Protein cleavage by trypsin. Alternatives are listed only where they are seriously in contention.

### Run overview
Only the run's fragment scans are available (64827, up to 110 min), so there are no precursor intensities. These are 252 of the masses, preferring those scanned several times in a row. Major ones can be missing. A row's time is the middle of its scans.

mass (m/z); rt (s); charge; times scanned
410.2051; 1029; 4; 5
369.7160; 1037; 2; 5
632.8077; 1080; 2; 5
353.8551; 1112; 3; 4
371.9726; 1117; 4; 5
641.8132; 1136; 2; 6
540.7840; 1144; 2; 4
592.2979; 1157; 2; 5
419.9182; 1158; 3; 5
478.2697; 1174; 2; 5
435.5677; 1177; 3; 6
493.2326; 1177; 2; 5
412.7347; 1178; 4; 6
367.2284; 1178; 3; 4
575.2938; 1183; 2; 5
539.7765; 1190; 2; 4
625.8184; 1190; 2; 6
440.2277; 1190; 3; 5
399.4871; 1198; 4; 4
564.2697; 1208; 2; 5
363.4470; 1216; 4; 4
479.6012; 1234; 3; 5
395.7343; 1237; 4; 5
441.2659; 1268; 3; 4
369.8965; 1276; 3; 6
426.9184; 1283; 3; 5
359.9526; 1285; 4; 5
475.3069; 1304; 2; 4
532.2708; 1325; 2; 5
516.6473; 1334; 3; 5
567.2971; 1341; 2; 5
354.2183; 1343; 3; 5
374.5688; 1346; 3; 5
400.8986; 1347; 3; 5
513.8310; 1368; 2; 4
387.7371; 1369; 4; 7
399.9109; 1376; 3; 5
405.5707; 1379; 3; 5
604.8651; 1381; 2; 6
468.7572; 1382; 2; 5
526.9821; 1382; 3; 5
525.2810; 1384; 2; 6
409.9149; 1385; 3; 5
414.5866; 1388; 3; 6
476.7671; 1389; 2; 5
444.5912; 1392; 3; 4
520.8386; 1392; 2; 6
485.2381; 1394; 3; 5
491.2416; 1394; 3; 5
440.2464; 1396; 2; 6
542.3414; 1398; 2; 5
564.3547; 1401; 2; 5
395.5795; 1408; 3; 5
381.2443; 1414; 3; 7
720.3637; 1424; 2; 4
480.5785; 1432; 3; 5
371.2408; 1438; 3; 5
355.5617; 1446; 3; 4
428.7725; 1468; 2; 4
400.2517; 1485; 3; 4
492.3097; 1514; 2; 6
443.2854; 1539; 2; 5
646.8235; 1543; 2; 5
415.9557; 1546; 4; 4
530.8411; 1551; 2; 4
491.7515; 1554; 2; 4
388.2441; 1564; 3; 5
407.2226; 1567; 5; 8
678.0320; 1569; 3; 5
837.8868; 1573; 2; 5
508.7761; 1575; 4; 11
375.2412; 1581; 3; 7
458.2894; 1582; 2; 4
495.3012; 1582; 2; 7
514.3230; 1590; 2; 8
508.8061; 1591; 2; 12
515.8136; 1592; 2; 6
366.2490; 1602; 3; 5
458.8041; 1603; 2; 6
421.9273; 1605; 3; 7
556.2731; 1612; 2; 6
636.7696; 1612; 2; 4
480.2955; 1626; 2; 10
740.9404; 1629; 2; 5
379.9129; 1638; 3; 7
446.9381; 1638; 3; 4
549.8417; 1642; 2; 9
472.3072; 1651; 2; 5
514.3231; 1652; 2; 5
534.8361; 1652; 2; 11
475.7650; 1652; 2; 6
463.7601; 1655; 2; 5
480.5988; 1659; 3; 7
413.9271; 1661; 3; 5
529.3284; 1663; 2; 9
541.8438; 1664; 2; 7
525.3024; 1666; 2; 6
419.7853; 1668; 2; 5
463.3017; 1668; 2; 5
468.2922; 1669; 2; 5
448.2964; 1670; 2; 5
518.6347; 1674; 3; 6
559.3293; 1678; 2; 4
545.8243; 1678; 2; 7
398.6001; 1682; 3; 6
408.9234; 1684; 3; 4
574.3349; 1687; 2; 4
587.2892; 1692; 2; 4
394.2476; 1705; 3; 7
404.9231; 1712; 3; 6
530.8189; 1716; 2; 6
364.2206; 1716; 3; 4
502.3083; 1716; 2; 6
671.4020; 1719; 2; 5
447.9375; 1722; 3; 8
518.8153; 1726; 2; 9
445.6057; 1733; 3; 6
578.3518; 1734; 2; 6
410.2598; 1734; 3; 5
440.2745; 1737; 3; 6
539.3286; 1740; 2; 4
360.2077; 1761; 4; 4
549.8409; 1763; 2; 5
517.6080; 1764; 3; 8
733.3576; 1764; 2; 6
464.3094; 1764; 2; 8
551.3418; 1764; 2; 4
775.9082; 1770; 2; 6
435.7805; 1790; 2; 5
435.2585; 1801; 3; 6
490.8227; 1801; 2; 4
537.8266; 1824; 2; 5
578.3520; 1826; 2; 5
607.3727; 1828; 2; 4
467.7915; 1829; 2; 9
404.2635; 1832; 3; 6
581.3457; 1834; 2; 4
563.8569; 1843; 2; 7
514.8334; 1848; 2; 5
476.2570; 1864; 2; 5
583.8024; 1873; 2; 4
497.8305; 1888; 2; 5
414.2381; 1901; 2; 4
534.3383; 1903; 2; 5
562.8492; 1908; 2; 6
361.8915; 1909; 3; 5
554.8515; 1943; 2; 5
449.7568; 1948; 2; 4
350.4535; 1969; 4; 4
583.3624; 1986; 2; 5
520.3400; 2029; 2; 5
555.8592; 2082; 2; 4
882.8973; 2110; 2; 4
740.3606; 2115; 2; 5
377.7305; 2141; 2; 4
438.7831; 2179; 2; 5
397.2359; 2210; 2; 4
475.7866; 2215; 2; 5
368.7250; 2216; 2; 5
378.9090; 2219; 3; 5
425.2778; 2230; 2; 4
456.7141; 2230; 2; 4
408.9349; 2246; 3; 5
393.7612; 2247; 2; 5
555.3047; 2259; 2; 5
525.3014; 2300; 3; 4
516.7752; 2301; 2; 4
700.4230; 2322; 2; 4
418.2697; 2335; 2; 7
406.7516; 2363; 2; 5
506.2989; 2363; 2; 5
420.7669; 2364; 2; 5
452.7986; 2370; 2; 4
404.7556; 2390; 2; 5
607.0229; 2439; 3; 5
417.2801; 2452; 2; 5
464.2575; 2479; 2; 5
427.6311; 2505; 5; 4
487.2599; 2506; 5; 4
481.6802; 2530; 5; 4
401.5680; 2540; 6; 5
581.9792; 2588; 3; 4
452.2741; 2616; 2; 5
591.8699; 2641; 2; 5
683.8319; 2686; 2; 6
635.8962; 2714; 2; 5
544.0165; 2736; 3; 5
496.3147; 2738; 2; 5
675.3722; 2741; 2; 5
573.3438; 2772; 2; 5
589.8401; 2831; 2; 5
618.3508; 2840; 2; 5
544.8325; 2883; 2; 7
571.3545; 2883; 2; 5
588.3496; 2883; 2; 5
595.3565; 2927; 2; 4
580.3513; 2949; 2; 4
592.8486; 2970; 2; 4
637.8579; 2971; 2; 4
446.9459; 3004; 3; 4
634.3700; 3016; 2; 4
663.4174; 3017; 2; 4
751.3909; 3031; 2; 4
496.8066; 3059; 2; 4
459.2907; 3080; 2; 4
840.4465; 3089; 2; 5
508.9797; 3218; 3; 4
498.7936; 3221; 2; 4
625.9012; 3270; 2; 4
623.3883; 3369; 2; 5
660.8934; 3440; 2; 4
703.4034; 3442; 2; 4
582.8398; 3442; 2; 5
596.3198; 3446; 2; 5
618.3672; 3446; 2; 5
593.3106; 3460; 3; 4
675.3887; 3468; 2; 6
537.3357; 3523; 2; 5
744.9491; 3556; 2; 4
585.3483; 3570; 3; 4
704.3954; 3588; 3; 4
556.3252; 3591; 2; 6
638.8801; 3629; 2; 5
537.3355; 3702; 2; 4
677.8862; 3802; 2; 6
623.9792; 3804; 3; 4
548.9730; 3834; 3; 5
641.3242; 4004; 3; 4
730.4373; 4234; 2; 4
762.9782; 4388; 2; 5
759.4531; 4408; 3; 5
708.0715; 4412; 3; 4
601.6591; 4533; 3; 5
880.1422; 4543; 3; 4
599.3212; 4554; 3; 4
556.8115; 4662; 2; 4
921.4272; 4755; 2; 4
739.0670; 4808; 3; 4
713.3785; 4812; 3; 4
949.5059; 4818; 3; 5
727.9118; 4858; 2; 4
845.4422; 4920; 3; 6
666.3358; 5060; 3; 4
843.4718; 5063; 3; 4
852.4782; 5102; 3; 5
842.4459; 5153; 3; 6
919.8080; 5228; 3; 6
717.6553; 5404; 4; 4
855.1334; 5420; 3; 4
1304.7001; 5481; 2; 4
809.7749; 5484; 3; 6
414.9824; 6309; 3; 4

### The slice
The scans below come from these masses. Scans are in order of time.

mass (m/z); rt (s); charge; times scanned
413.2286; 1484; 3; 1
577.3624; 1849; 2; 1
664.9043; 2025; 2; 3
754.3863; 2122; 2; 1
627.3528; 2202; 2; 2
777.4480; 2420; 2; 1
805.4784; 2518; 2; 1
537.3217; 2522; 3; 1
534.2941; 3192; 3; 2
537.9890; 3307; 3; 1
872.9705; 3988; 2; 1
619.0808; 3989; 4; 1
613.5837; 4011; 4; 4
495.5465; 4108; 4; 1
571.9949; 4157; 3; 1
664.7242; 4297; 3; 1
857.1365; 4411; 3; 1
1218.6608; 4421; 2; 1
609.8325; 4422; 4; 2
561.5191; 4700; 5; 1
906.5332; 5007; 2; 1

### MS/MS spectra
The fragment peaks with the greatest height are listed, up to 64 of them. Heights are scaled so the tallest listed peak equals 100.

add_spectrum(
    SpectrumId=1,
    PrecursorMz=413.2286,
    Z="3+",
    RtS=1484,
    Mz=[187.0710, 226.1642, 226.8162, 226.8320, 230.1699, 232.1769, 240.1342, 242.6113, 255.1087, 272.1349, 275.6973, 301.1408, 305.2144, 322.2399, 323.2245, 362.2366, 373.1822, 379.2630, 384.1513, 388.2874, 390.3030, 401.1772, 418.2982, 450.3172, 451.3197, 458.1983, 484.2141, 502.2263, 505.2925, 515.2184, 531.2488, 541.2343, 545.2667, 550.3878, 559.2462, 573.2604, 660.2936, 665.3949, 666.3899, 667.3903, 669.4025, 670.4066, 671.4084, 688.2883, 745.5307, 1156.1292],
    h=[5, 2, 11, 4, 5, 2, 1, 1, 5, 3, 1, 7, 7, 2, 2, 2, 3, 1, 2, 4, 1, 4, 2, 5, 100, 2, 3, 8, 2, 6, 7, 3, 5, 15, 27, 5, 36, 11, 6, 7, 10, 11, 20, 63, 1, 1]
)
First choice: DRETGEVK[+304.2071]
Posterior probability: 99%
Other possibilities: none found
Assignments:
- 451.3197: y1+
- 226.1642: y1++
- 550.3878: y2+
- 275.6973: y2++
- 272.1349: b2+
- 401.1772: b3+
- 502.2263: b4+
- 559.2462: b5+
- 688.2883: b6+
- 255.1087: b2-NH3+
- 384.1513: b3-NH3+
- 484.2141: b4-H2O+
- 242.6113: b4-H2O++
- 541.2343: b5-H2O+
- 373.1822: a3+
- 531.2488: a5+
- 660.2936: a6+
- 187.0710: int GE
- 305.2144: whole tag

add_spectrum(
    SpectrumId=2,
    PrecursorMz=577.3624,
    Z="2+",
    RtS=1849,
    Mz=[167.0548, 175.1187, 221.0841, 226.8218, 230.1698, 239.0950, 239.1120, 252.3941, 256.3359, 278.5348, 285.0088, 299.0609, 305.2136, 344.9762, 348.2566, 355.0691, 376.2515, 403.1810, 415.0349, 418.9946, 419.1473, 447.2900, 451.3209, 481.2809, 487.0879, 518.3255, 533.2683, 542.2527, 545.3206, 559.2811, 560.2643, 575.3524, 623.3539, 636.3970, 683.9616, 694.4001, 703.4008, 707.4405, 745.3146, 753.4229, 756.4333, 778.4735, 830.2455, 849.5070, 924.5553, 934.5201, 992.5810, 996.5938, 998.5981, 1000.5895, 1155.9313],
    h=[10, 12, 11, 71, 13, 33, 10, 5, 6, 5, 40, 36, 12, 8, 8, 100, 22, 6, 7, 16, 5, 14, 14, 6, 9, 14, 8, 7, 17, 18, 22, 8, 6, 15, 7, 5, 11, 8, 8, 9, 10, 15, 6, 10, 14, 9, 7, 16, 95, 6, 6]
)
First choice: [+304.2071]-AAAGAGK[+304.2071]
Posterior probability: 99%
Other possibilities: none found
Assignments:
- 451.3209: y1+
- 636.3970: y4+
- 707.4405: y5+
- 778.4735: y6+
- 376.2515: b1+
- 447.2900: b2+
- 518.3255: b3+
- 575.3524: b4+
- 703.4008: b6+
- 348.2566: a1+
- 305.2136: whole tag

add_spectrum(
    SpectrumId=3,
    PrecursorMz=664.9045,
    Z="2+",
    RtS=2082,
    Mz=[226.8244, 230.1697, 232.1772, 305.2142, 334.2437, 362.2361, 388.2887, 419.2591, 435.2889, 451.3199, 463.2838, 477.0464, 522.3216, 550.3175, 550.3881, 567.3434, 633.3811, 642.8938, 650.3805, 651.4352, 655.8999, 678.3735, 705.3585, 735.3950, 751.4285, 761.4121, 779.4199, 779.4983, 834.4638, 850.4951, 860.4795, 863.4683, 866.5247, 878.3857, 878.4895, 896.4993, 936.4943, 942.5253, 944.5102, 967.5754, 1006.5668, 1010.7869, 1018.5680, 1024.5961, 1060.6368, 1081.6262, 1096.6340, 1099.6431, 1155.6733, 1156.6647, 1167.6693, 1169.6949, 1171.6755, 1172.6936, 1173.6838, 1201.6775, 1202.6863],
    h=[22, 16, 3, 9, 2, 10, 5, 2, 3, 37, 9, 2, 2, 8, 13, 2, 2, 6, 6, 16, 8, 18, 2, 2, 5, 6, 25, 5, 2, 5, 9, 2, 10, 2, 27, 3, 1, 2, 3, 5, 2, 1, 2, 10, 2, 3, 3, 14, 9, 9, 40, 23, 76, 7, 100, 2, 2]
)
First choice: [+304.2071]-GTSQTVK[+304.2071]
Posterior probability: 99%
Other possibilities: none found
Assignments:
- 451.3199: y1+
- 550.3881: y2+
- 651.4352: y3+
- 779.4983: y4+
- 866.5247: y5+
- 967.5754: y6+
- 362.2361: b1+
- 463.2838: b2+
- 550.3175: b3+
- 678.3735: b4+
- 779.4199: b5+
- 878.4895: b6+
- 761.4121: b5-H2O+
- 860.4795: b6-H2O+
- 334.2437: a1+
- 435.2889: a2+
- 522.3216: a3+
- 650.3805: a4+
- 751.4285: a5+
- 850.4951: a6+
- 655.8999: precursor-H2O++
- 305.2142: whole tag

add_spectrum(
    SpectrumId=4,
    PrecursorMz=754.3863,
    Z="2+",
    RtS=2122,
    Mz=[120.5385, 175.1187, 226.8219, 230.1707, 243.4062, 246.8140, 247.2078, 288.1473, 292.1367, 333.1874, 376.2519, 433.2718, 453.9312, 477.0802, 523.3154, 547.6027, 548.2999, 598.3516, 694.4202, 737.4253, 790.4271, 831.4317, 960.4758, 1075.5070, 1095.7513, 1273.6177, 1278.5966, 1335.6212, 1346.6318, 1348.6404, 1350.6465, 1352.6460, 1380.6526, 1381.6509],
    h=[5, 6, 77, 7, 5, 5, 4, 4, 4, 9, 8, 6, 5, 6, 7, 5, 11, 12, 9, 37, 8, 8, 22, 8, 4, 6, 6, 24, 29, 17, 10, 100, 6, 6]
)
First choice: [+304.2071]-QDELQQEASR
Posterior probability: 99%
Other possibilities: none found
Assignments:
- 175.1187: y1+
- 333.1874: y3+
- 831.4317: y7+
- 960.4758: y8+
- 1075.5070: y9+
- 433.2718: b1+
- 548.2999: b2+
- 790.4271: b4+

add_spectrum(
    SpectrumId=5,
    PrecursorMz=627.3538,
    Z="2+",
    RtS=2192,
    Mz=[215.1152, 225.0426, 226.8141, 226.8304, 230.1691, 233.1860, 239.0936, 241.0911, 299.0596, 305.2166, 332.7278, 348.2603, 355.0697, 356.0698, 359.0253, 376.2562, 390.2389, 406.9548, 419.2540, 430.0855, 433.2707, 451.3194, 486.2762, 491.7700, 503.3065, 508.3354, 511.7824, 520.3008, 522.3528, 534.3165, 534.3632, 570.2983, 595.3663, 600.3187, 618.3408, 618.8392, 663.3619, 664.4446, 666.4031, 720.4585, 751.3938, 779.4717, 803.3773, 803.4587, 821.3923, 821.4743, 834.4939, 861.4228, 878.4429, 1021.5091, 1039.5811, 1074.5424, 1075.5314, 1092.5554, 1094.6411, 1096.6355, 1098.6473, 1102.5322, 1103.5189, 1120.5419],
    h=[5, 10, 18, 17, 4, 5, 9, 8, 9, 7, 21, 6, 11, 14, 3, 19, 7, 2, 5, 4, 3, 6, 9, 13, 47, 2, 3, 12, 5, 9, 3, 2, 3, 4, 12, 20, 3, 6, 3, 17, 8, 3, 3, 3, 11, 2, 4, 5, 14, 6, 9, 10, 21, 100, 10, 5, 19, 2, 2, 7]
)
First choice: no reliable match

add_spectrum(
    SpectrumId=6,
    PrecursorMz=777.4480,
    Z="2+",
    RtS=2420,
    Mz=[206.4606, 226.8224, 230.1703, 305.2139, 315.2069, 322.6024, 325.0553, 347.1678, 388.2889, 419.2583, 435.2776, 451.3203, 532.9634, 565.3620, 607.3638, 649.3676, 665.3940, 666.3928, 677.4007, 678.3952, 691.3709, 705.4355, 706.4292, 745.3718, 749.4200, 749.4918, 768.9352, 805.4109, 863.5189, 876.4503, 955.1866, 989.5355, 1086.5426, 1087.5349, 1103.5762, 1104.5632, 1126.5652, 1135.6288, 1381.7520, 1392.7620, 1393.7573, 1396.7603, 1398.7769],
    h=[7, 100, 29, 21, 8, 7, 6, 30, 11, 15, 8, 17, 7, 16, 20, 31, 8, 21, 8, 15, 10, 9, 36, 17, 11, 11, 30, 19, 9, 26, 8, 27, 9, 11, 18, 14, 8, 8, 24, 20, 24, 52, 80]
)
First choice: [+304.2071]-NGTNNALNK[+304.2071]
Posterior probability: 99%
Other possibilities: none found
Assignments:
- 451.3203: y1+
- 565.3620: y2+
- 749.4918: y4+
- 863.5189: y5+
- 1135.6288: y8+
- 419.2583: b1+
- 691.3709: b4+
- 805.4109: b5+
- 876.4503: b6+
- 989.5355: b7+
- 1103.5762: b8+
- 1086.5426: b8-NH3+
- 768.9352: precursor-NH3++
- 305.2139: whole tag

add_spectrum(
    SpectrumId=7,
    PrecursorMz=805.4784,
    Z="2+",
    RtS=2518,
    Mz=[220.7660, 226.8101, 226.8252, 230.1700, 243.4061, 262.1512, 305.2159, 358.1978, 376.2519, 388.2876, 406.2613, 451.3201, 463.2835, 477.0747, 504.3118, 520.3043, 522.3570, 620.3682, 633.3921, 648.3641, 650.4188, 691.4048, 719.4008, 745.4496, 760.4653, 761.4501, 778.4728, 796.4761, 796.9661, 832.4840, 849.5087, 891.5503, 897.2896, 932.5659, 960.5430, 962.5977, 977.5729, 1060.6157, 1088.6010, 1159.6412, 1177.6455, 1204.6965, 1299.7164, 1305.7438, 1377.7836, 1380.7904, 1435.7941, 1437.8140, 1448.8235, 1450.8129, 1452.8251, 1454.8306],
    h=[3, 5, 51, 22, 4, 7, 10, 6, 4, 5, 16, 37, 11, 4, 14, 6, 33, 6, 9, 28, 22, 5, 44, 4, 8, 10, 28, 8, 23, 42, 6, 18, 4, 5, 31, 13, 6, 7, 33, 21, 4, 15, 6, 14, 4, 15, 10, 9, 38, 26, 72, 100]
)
First choice: [+304.2071]-TGGQALQQAK[+304.2071]
Posterior probability: 99%
Other possibilities: none found
Assignments:
- 451.3201: y1+
- 522.3570: y2+
- 650.4188: y3+
- 778.4728: y4+
- 891.5503: y5+
- 962.5977: y6+
- 1204.6965: y9+
- 406.2613: b1+
- 463.2835: b2+
- 520.3043: b3+
- 648.3641: b4+
- 719.4008: b5+
- 832.4840: b6+
- 960.5430: b7+
- 1088.6010: b8+
- 1159.6412: b9+
- 633.3921: y3-NH3+
- 760.4653: y4-H2O+
- 761.4501: y4-NH3+
- 620.3682: a4+
- 691.4048: a5+
- 796.4761: precursor-H2O++
- 796.9661: precursor-NH3++
- 305.2159: whole tag

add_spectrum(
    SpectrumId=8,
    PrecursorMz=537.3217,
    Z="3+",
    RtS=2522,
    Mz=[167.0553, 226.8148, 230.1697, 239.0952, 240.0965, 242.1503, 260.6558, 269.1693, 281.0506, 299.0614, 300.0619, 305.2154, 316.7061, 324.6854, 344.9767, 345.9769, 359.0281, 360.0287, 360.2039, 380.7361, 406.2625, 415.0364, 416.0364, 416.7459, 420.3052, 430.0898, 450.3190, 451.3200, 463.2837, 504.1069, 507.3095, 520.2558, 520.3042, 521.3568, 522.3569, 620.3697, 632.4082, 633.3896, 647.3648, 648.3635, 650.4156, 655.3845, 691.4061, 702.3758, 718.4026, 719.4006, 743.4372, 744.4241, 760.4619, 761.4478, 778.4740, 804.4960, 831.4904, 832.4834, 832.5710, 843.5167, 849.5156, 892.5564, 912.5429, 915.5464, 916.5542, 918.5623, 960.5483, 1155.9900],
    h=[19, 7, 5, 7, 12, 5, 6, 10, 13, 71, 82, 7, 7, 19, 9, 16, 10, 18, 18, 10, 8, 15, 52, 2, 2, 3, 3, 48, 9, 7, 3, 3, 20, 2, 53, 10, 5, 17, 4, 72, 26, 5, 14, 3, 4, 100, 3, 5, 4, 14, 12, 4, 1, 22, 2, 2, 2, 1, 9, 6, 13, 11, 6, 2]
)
Same neutral mass as scan 7, in a different charge state and at about the same time. Shared peaks include scan 7's b4+, b5+, b6+, b7+, y1+, y2+, y3+ and y4+.
First choice: [+304.2071]-TGGQALQQAK[+304.2071]
Posterior probability: 99%
Other possibilities: none found
Assignments:
- 451.3200: y1+
- 522.3569: y2+
- 650.4156: y3+
- 778.4740: y4+
- 406.2625: b1+
- 463.2837: b2+
- 520.3042: b3+
- 648.3635: b4+
- 719.4006: b5+
- 832.4834: b6+
- 960.5483: b7+
- 632.4082: y3-H2O+
- 633.3896: y3-NH3+
- 760.4619: y4-H2O+
- 761.4478: y4-NH3+
- 702.3758: b5-NH3+
- 620.3697: a4+
- 691.4061: a5+
- 242.1503: int LQ
- 305.2154: whole tag

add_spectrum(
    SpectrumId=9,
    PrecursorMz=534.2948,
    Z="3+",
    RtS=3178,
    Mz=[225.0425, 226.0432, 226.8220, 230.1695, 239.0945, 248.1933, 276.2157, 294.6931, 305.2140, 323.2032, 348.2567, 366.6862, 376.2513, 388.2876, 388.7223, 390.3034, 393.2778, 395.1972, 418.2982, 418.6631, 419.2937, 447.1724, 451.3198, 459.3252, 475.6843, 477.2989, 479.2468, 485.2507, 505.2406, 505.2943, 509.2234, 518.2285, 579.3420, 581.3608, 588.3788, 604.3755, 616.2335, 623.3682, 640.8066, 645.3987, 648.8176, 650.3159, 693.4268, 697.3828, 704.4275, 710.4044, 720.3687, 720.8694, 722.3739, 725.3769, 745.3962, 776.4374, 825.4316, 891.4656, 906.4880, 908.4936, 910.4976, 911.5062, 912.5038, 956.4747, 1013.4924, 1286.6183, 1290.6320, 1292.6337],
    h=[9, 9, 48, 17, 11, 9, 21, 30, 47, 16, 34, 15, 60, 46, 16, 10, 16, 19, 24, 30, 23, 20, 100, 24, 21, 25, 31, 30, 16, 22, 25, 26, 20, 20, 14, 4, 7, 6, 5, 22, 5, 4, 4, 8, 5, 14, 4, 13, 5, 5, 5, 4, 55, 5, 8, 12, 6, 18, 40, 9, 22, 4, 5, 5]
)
First choice: [+304.2071]-LYEDMGHK[+304.2071]
Posterior probability: 99%
Other possibilities: none found
Assignments:
- 451.3198: y1+
- 588.3788: y2+
- 294.6931: y2++
- 645.3987: y3+
- 323.2032: y3++
- 776.4374: y4+
- 388.7223: y4++
- 891.4656: y5+
- 395.1972: y7+++
- 418.2982: b1+
- 581.3608: b2+
- 710.4044: b3+
- 825.4316: b4+
- 956.4747: b5+
- 1013.4924: b6+
- 390.3034: a1+
- 305.2140: whole tag

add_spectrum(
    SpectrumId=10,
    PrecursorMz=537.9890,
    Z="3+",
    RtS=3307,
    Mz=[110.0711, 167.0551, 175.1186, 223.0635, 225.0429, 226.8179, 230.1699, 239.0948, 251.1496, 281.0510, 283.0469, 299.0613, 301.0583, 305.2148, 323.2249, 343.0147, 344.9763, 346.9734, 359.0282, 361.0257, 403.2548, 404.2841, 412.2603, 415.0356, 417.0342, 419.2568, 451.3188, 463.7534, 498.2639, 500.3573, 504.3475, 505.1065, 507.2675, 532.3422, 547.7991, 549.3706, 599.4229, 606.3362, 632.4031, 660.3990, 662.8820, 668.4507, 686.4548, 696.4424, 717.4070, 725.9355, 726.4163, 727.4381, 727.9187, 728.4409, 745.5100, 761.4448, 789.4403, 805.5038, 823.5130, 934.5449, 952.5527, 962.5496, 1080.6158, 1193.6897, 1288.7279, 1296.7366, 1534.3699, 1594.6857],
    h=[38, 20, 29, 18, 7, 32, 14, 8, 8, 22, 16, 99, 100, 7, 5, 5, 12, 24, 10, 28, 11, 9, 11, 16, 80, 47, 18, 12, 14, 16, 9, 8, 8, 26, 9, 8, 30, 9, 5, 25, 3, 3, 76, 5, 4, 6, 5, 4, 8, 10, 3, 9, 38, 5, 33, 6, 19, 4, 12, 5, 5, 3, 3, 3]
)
First choice: [+304.2071]-NLQEHSVVLIR
Posterior probability: 99%
Other possibilities: none found
Assignments:
- 175.1186: y1+
- 500.3573: y4+
- 599.4229: y5+
- 686.4548: y6+
- 823.5130: y7+
- 412.2603: y7++
- 952.5527: y8+
- 1080.6158: y9+
- 1193.6897: y10+
- 419.2568: b1+
- 532.3422: b2+
- 660.3990: b3+
- 789.4403: b4+
- 463.7534: b5++
- 507.2675: b6++
- 606.3362: b8++
- 662.8820: b9++
- 668.4507: y6-H2O+
- 805.5038: y7-H2O+
- 403.2548: y7-H2O++
- 934.5449: y8-H2O+
- 498.2639: b6-H2O++
- 547.7991: b7-H2O++
- 504.3475: a2+
- 632.4031: a3+
- 761.4448: a4+
- 110.0711: H immonium
- 305.2148: whole tag

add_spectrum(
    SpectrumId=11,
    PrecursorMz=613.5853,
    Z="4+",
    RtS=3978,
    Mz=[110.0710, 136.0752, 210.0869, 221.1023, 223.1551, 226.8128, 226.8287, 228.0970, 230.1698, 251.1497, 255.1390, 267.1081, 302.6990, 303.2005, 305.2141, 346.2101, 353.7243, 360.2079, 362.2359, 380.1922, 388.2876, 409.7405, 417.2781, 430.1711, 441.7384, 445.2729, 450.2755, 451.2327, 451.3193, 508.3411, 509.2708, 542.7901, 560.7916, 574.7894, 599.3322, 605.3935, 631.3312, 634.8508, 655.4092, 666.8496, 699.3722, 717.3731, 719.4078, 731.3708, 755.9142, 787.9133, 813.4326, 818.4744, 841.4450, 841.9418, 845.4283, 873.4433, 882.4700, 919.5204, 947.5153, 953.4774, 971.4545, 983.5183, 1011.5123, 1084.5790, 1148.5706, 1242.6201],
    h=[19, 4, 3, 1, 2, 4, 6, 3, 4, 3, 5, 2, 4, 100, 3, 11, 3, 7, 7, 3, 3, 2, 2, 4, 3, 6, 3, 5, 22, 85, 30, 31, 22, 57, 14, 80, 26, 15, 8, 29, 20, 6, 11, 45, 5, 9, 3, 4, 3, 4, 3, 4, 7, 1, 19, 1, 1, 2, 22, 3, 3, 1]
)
First choice: [+304.2071]-GM[+15.9949]PLYEHIAELNGTPGK[+304.2071]
Posterior probability: 99%
Other possibilities: none found
Assignments:
- 451.3193: y1+
- 508.3411: y2+
- 605.3935: y3+
- 303.2005: y3++
- 353.7243: y4++
- 362.2359: b1+
- 509.2708: b2+
- 719.4078: b4+
- 882.4700: b5+
- 1011.5123: b6+
- 1148.5706: b7+
- 574.7894: b7++
- 631.3312: b8++
- 666.8496: b9++
- 731.3708: b10++
- 787.9133: b11++
- 873.4433: b13++
- 445.2729: b2-CH4SO+
- 655.4092: b4-CH4SO+
- 818.4744: b5-CH4SO+
- 947.5153: b6-CH4SO+
- 1084.5790: b7-CH4SO+
- 983.5183: a6+
- 223.1551: int HI-CO
- 251.1497: int HI
- 267.1081: int EH
- 380.1922: int EHI
- 430.1711: int YEH
- 451.2327: int EHIA
- 110.0710: H immonium
- 136.0752: Y immonium
- 305.2141: whole tag

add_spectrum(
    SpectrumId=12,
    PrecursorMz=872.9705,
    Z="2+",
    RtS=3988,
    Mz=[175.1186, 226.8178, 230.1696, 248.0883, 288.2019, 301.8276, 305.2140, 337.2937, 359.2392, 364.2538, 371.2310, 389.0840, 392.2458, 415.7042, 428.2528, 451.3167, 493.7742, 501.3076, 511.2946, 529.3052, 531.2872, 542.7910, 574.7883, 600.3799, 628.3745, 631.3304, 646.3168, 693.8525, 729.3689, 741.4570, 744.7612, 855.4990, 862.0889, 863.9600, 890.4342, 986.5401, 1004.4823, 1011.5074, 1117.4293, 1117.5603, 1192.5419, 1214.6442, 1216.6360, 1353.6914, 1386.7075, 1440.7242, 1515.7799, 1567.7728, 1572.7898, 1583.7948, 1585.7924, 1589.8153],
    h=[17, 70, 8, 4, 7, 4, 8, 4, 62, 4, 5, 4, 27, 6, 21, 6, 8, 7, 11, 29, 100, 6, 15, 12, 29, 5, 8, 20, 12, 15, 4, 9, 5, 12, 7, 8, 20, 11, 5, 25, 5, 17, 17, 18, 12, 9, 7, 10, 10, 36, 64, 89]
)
First choice: [+304.2071]-SHVINMLDGDALR
Posterior probability: 99%
Other possibilities: none found
Assignments:
- 175.1186: y1+
- 288.2019: y2+
- 359.2392: y3+
- 531.2872: y5+
- 646.3168: y6+
- 890.4342: y8+
- 1004.4823: y9+
- 1117.5603: y10+
- 1216.6360: y11+
- 1353.6914: y12+
- 392.2458: b1+
- 529.3052: b2+
- 628.3745: b3+
- 741.4570: b4+
- 855.4990: b5+
- 986.5401: b6+
- 493.7742: b6++
- 1214.6442: b8+
- 1386.7075: b10+
- 693.8525: b10++
- 729.3689: b11++
- 511.2946: b2-H2O+
- 364.2538: a1+
- 501.3076: a2+
- 600.3799: a3+
- 863.9600: precursor-H2O++
- 305.2140: whole tag

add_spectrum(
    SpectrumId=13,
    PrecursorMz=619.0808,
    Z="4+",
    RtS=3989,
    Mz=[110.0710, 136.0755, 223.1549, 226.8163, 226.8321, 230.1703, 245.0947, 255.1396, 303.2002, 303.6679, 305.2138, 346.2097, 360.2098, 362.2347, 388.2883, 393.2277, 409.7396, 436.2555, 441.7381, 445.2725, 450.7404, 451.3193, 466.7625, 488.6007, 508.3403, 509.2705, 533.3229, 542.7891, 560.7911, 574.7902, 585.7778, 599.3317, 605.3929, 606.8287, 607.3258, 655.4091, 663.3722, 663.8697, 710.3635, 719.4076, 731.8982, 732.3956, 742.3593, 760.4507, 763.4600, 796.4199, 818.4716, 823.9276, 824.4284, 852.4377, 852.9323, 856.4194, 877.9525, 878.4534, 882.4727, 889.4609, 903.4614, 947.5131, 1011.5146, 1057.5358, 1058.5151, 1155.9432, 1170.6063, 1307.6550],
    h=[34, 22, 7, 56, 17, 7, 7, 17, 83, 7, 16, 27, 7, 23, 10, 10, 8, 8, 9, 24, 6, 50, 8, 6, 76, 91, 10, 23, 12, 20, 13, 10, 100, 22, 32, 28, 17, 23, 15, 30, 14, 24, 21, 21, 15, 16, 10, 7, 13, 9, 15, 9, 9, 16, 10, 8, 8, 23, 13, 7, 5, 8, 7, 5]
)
Relative to scan 11, the neutral mass is about 21.98 Da heavier. Shared peaks include that scan's b4+, b5+, b6+, b7++, y1+, y2+, y3+ and y3++. Shifted by that mass, divided by the ion's charge: scan 11's b10++ to 742.3593.
First choice: [+304.2071]-GM[+15.9949]PLYEHIAELNGTPGK[+304.2071], carrying a sodium ion in place of a proton (+21.982 Da) at an undetermined site
Posterior probability: 90%
Other possibilities: none found
Assignments:
- 451.3193: y1+
- 508.3403: y2+
- 605.3929: y3+
- 303.2002: y3++
- 763.4600: y5+
- 606.8287: y9++
- 663.3722: y10++
- 731.8982: y11++
- 796.4199: y12++
- 877.9525: y13++
- 362.2347: b1+
- 509.2705: b2+
- 719.4076: b4+
- 882.4727: b5+
- 1011.5146: b6+
- 574.7902: b7++
- 742.3593: b10++
- 445.2725: b2-CH4SO+
- 655.4091: b4-CH4SO+
- 818.4716: b5-CH4SO+
- 947.5131: b6-CH4SO+
- 245.0947: int M[+15.9949]P
- 110.0710: H immonium
- 136.0755: Y immonium
- 305.2138: whole tag
- 607.3258: y9++ M+1
- 663.8697: y10++ M+1
- 732.3956: y11++ M+1
- 878.4534: y13++ M+1

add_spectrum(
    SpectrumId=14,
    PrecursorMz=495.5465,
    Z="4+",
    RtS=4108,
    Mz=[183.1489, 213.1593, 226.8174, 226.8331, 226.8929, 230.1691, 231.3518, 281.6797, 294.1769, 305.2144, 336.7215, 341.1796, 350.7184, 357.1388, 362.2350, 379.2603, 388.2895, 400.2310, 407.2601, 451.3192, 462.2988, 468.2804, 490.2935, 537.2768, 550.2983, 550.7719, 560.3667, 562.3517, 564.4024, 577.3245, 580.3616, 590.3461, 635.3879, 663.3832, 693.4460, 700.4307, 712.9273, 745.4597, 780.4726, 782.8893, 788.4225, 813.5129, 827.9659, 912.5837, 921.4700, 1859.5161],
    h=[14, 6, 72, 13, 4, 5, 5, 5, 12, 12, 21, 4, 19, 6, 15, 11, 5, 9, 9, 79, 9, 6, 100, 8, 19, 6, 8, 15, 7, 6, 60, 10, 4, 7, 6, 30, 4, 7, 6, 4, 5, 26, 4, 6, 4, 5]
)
First choice: [+304.2071]-GQPILVGTESIEK[+304.2071]
Posterior probability: 99%
Other possibilities: none found
Assignments:
- 451.3192: y1+
- 580.3616: y2+
- 693.4460: y3+
- 780.4726: y4+
- 362.2350: b1+
- 490.2935: b2+
- 700.4307: b4+
- 813.5129: b5+
- 912.5837: b6+
- 562.3517: y2-H2O+
- 281.6797: y2-H2O++
- 462.2988: a2+
- 213.1593: int LV
- 305.2144: whole tag

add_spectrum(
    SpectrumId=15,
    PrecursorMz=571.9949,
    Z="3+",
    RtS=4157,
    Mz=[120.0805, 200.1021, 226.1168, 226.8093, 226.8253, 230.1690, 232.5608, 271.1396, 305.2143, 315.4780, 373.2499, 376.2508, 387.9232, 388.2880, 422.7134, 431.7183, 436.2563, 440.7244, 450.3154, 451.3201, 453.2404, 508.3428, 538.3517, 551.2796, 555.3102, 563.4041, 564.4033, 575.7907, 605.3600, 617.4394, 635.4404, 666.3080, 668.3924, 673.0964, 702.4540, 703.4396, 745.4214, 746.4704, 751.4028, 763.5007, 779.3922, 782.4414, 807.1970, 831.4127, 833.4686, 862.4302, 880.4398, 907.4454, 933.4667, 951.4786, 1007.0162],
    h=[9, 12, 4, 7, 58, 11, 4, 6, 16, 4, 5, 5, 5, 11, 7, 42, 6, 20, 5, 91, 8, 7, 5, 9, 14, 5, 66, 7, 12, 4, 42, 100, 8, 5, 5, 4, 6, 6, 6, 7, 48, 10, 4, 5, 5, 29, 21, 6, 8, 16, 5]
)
First choice: [+304.2071]-MDDLTAQALK[+304.2071]
Posterior probability: 99%
Other possibilities: none found
Assignments:
- 451.3201: y1+
- 564.4033: y2+
- 635.4404: y3+
- 763.5007: y4+
- 436.2563: b1+
- 551.2796: b2+
- 666.3080: b3+
- 779.3922: b4+
- 880.4398: b5+
- 951.4786: b6+
- 746.4704: y4-NH3+
- 862.4302: b5-H2O+
- 933.4667: b6-H2O+
- 200.1021: int AQ
- 271.1396: int AQA
- 305.2143: whole tag

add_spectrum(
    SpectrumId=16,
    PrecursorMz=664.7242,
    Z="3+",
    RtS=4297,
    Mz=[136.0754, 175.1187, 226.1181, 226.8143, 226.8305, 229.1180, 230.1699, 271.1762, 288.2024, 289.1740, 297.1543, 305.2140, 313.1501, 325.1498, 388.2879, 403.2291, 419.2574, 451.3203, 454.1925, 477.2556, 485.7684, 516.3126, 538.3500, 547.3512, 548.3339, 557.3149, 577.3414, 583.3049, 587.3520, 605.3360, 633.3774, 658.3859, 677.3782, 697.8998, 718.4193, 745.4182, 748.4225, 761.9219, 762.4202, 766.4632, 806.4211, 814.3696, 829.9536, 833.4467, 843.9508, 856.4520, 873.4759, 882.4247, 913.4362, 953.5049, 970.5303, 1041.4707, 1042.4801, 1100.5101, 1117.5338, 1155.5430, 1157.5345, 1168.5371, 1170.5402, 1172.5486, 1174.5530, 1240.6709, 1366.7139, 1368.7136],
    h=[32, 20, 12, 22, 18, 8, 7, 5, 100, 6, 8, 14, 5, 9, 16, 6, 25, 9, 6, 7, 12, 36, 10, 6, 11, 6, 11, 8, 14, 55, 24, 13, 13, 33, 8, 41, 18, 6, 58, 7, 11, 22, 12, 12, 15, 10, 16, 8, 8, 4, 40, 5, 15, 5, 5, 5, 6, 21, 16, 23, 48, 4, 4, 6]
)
First choice: not identified
Seems to contain ions of: [+304.2071]-NWIDK[+304.2071]EEYPQSAAIDLR, charge 4, m/z 664.86; its peaks: y1+ 175.1187, y2+ 288.2024, y3+ 403.2291, y4+ 516.3126, y5+ 587.3520, b2+ 605.3360, y6+ 658.3859, b3+ 718.4193, y7+ 745.4182, b4+ 833.4467, y8+ 873.4759, y9+ 970.5303

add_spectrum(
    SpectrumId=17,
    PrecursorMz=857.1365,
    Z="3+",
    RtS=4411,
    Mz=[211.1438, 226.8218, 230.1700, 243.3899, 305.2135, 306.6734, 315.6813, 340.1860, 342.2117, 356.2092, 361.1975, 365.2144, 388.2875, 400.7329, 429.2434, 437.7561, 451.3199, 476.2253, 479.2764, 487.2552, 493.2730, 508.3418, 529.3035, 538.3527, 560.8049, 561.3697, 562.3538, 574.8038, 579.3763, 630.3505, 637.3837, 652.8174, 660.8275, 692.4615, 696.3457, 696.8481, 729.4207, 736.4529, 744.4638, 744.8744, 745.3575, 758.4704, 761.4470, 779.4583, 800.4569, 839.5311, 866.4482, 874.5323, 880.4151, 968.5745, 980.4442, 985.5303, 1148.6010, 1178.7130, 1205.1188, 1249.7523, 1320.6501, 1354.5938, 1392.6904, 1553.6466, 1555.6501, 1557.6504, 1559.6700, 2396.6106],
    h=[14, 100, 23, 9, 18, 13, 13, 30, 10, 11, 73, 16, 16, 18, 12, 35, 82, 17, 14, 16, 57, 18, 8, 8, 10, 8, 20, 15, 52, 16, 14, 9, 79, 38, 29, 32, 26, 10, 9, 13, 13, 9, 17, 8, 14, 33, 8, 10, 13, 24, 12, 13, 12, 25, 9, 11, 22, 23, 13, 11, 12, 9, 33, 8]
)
First choice: [+304.2071]-SHTVAGQYGDAPIEFLQK[+304.2071]
Posterior probability: 99%
Other possibilities: none found
Assignments:
- 451.3199: y1+
- 579.3763: y2+
- 692.4615: y3+
- 839.5311: y4+
- 968.5745: y5+
- 1178.7130: y7+
- 1249.7523: y8+
- 529.3035: b2+
- 630.3505: b3+
- 315.6813: b3++
- 729.4207: b4+
- 365.2144: b4++
- 800.4569: b5+
- 400.7329: b5++
- 429.2434: b6++
- 985.5303: b7+
- 493.2730: b7++
- 1148.6010: b8+
- 574.8038: b8++
- 1320.6501: b10+
- 660.8275: b10++
- 696.3457: b11++
- 744.8744: b12++
- 561.3697: y2-H2O+
- 562.3538: y2-NH3+
- 306.6734: b3-H2O++
- 356.2092: b4-H2O++
- 211.1438: int PI
- 340.1860: int PIE
- 487.2552: int PIEF
- 305.2135: whole tag
- 696.8481: b11++ M+1

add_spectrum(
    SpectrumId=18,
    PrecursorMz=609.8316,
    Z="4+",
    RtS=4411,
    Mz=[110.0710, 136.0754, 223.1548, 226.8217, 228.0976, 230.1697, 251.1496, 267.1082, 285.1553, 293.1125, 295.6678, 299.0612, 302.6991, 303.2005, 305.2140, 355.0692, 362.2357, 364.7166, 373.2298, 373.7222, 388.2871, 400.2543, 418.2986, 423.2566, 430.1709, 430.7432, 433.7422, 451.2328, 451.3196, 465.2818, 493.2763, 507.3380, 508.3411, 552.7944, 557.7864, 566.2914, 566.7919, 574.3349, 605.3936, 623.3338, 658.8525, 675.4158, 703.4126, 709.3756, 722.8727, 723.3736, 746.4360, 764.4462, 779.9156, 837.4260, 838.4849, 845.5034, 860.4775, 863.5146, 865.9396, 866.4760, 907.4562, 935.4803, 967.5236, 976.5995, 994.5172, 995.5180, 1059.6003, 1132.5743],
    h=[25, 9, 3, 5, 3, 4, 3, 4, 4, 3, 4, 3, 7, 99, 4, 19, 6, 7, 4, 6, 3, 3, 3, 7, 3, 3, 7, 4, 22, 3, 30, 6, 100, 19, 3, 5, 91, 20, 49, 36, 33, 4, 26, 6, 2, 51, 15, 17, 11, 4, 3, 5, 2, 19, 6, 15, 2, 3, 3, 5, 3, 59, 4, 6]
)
Compared with scan 11, this peptide measures about 15.01 Da lighter. Shared peaks include that scan's b1+, y1+, y2+, y3+ and y3++. Moved by the same mass, divided by the ion's charge: scan 11's b13++ to 865.9396.
First choice: [+304.2071]-GMPLYEHIAELN[+0.9840]GTPGK[+304.2071]
Posterior probability: 60%
Other possibilities: none found
Assignments:
- 451.3196: y1+
- 508.3411: y2+
- 605.3936: y3+
- 303.2005: y3++
- 362.2357: b1+
- 493.2763: b2+
- 703.4126: b4+
- 866.4760: b5+
- 995.5180: b6+
- 1132.5743: b7+
- 566.7919: b7++
- 623.3338: b8++
- 658.8525: b9++
- 723.3736: b10++
- 779.9156: b11++
- 837.4260: b12++
- 865.9396: b13++
- 746.4360: y5-NH3+
- 373.2298: y5-H2O++
- 373.7222: y5-NH3++
- 860.4775: y6-H2O+
- 430.7432: y6-H2O++
- 557.7864: b7-H2O++
- 907.4562: b14-H2O++
- 465.2818: a2+
- 675.4158: a4+
- 838.4849: a5+
- 967.5236: a6+
- 223.1548: int HI-CO
- 251.1496: int HI
- 267.1082: int EH
- 293.1125: int YE
- 430.1709: int YEH
- 451.2328: int EHIA
- 110.0710: H immonium
- 136.0754: Y immonium
- 305.2140: whole tag

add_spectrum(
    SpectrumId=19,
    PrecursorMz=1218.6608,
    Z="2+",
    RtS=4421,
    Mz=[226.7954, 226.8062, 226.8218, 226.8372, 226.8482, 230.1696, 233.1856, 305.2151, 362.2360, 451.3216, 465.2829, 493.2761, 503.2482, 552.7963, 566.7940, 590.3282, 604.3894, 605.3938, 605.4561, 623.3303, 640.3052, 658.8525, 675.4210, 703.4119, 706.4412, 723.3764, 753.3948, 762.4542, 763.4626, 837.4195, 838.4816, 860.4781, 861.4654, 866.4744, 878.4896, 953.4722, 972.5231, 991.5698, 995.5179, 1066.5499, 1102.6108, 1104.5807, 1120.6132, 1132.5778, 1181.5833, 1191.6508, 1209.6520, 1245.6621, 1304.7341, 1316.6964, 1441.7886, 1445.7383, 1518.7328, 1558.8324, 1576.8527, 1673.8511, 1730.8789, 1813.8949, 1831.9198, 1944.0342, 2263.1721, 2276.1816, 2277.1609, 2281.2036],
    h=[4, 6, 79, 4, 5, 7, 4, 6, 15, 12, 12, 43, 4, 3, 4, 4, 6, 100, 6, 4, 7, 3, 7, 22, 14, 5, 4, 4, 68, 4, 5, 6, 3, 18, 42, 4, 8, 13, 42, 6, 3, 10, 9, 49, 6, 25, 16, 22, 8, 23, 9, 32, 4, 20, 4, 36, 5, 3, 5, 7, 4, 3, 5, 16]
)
Against scan 11, the neutral mass is about 15.01 Da lighter. The peaks in common include that scan's b1+, y1+ and y3+.
First choice: [+304.2071]-GMPLYEHIAELN[+0.9840]GTPGK[+304.2071]
Posterior probability: 99%
Other possibilities: none found
Assignments:
- 451.3216: y1+
- 605.3938: y3+
- 706.4412: y4+
- 763.4626: y5+
- 878.4896: y6+
- 991.5698: y7+
- 1120.6132: y8+
- 1191.6508: y9+
- 1304.7341: y10+
- 1441.7886: y11+
- 1944.0342: y15+
- 972.5231: y15++
- 362.2360: b1+
- 493.2761: b2+
- 590.3282: b3+
- 703.4119: b4+
- 866.4744: b5+
- 995.5179: b6+
- 1132.5778: b7+
- 1245.6621: b8+
- 623.3303: b8++
- 1316.6964: b9+
- 658.8525: b9++
- 1445.7383: b10+
- 723.3764: b10++
- 1558.8324: b11+
- 1673.8511: b12+
- 1730.8789: b13+
- 1831.9198: b14+
- 860.4781: y6-H2O+
- 861.4654: y6-NH3+
- 1102.6108: y8-H2O+
- 1813.8949: b14-H2O+
- 465.2829: a2+
- 675.4210: a4+
- 838.4816: a5+
- 1104.5807: a7+
- 1209.6520: precursor-H2O++
- 503.2482: int PLYE
- 640.3052: int PLYEH
- 753.3948: int PLYEHI
- 305.2151: whole tag

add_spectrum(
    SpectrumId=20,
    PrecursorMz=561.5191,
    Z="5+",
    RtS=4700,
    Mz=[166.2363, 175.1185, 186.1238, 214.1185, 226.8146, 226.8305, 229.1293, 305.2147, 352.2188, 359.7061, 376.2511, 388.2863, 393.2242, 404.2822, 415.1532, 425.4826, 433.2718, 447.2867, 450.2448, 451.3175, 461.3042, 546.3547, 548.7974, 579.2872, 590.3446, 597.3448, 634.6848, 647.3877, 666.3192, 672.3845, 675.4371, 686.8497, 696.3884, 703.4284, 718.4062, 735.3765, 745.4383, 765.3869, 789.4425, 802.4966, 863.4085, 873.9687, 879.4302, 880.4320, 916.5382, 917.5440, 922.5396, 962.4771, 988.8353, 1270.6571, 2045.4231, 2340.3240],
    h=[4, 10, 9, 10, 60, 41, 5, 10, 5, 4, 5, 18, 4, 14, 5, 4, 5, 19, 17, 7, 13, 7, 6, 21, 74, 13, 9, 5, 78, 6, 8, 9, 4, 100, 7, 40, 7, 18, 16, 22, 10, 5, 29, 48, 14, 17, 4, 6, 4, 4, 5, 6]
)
First choice: [+304.2071]-AAVGDALK[+304.2071]PFEERVDHALTR
Posterior probability: 99%
Other possibilities: none found
Assignments:
- 175.1185: y1+
- 597.3448: y5+
- 548.7974: y9++
- 686.8497: y11++
- 735.3765: y12++
- 634.6848: y13+++
- 672.3845: y14+++
- 376.2511: b1+
- 447.2867: b2+
- 546.3547: b3+
- 718.4062: b5+
- 789.4425: b6+
- 186.1238: y3-H2O++
- 305.2147: whole tag
Another precursor seems to contribute: [+304.2071]-VGELVNVSEGFAR, charge 3, m/z 560.98; its peaks: y3+ 393.2242, y4+ 450.2448, b2+ 461.3042, y5+ 579.2872, b3+ 590.3446, y6+ 666.3192, b4+ 703.4284, y7+ 765.3869, b5+ 802.4966, y8+ 879.4302, b6+ 916.5382

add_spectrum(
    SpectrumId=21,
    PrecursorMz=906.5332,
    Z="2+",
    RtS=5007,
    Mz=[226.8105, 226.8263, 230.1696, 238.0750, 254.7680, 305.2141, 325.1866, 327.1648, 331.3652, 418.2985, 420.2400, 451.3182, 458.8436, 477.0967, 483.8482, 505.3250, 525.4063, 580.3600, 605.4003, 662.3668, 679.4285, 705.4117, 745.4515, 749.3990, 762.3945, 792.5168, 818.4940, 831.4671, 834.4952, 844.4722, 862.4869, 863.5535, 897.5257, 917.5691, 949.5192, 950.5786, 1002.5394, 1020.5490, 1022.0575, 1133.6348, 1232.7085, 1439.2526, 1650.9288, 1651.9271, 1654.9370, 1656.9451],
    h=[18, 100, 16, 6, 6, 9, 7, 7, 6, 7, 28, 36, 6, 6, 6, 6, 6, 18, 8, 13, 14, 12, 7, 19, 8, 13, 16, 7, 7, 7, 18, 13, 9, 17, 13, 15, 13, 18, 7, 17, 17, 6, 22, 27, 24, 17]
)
First choice: [+304.2071]-DIESLSALVEK[+304.2071]
Posterior probability: 99%
Other possibilities: none found
Assignments:
- 451.3182: y1+
- 580.3600: y2+
- 679.4285: y3+
- 792.5168: y4+
- 863.5535: y5+
- 950.5786: y6+
- 420.2400: b1+
- 662.3668: b3+
- 749.3990: b4+
- 862.4869: b5+
- 949.5192: b6+
- 1020.5490: b7+
- 1133.6348: b8+
- 1232.7085: b9+
- 844.4722: b5-H2O+
- 1002.5394: b7-H2O+
- 505.3250: a2+
- 897.5257: precursor-H2O++
- 305.2141: whole tag

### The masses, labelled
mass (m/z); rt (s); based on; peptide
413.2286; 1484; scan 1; DRETGEVK[+304.2071]
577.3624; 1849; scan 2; [+304.2071]-AAAGAGK[+304.2071]
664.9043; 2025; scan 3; [+304.2071]-GTSQTVK[+304.2071]
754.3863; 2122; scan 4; [+304.2071]-QDELQQEASR
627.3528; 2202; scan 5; unassigned
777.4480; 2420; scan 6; [+304.2071]-NGTNNALNK[+304.2071]
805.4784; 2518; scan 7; [+304.2071]-TGGQALQQAK[+304.2071]
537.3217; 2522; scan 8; [+304.2071]-TGGQALQQAK[+304.2071]
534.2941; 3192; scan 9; [+304.2071]-LYEDMGHK[+304.2071]
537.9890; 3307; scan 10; [+304.2071]-NLQEHSVVLIR
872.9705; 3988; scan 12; [+304.2071]-SHVINMLDGDALR
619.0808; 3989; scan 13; [+304.2071]-GM[+15.9949]PLYEHIAELNGTPGK[+304.2071] with a sodium ion in place of a proton (+21.982 Da); the site is not settled
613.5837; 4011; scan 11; [+304.2071]-GM[+15.9949]PLYEHIAELNGTPGK[+304.2071]
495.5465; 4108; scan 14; [+304.2071]-GQPILVGTESIEK[+304.2071]
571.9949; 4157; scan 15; [+304.2071]-MDDLTAQALK[+304.2071]
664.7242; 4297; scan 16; unassigned
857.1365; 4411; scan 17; [+304.2071]-SHTVAGQYGDAPIEFLQK[+304.2071]
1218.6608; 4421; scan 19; [+304.2071]-GMPLYEHIAELN[+0.9840]GTPGK[+304.2071]
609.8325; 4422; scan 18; [+304.2071]-GMPLYEHIAELN[+0.9840]GTPGK[+304.2071] (uncertain)
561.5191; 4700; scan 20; [+304.2071]-AAVGDALK[+304.2071]PFEERVDHALTR
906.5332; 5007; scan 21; [+304.2071]-DIESLSALVEK[+304.2071]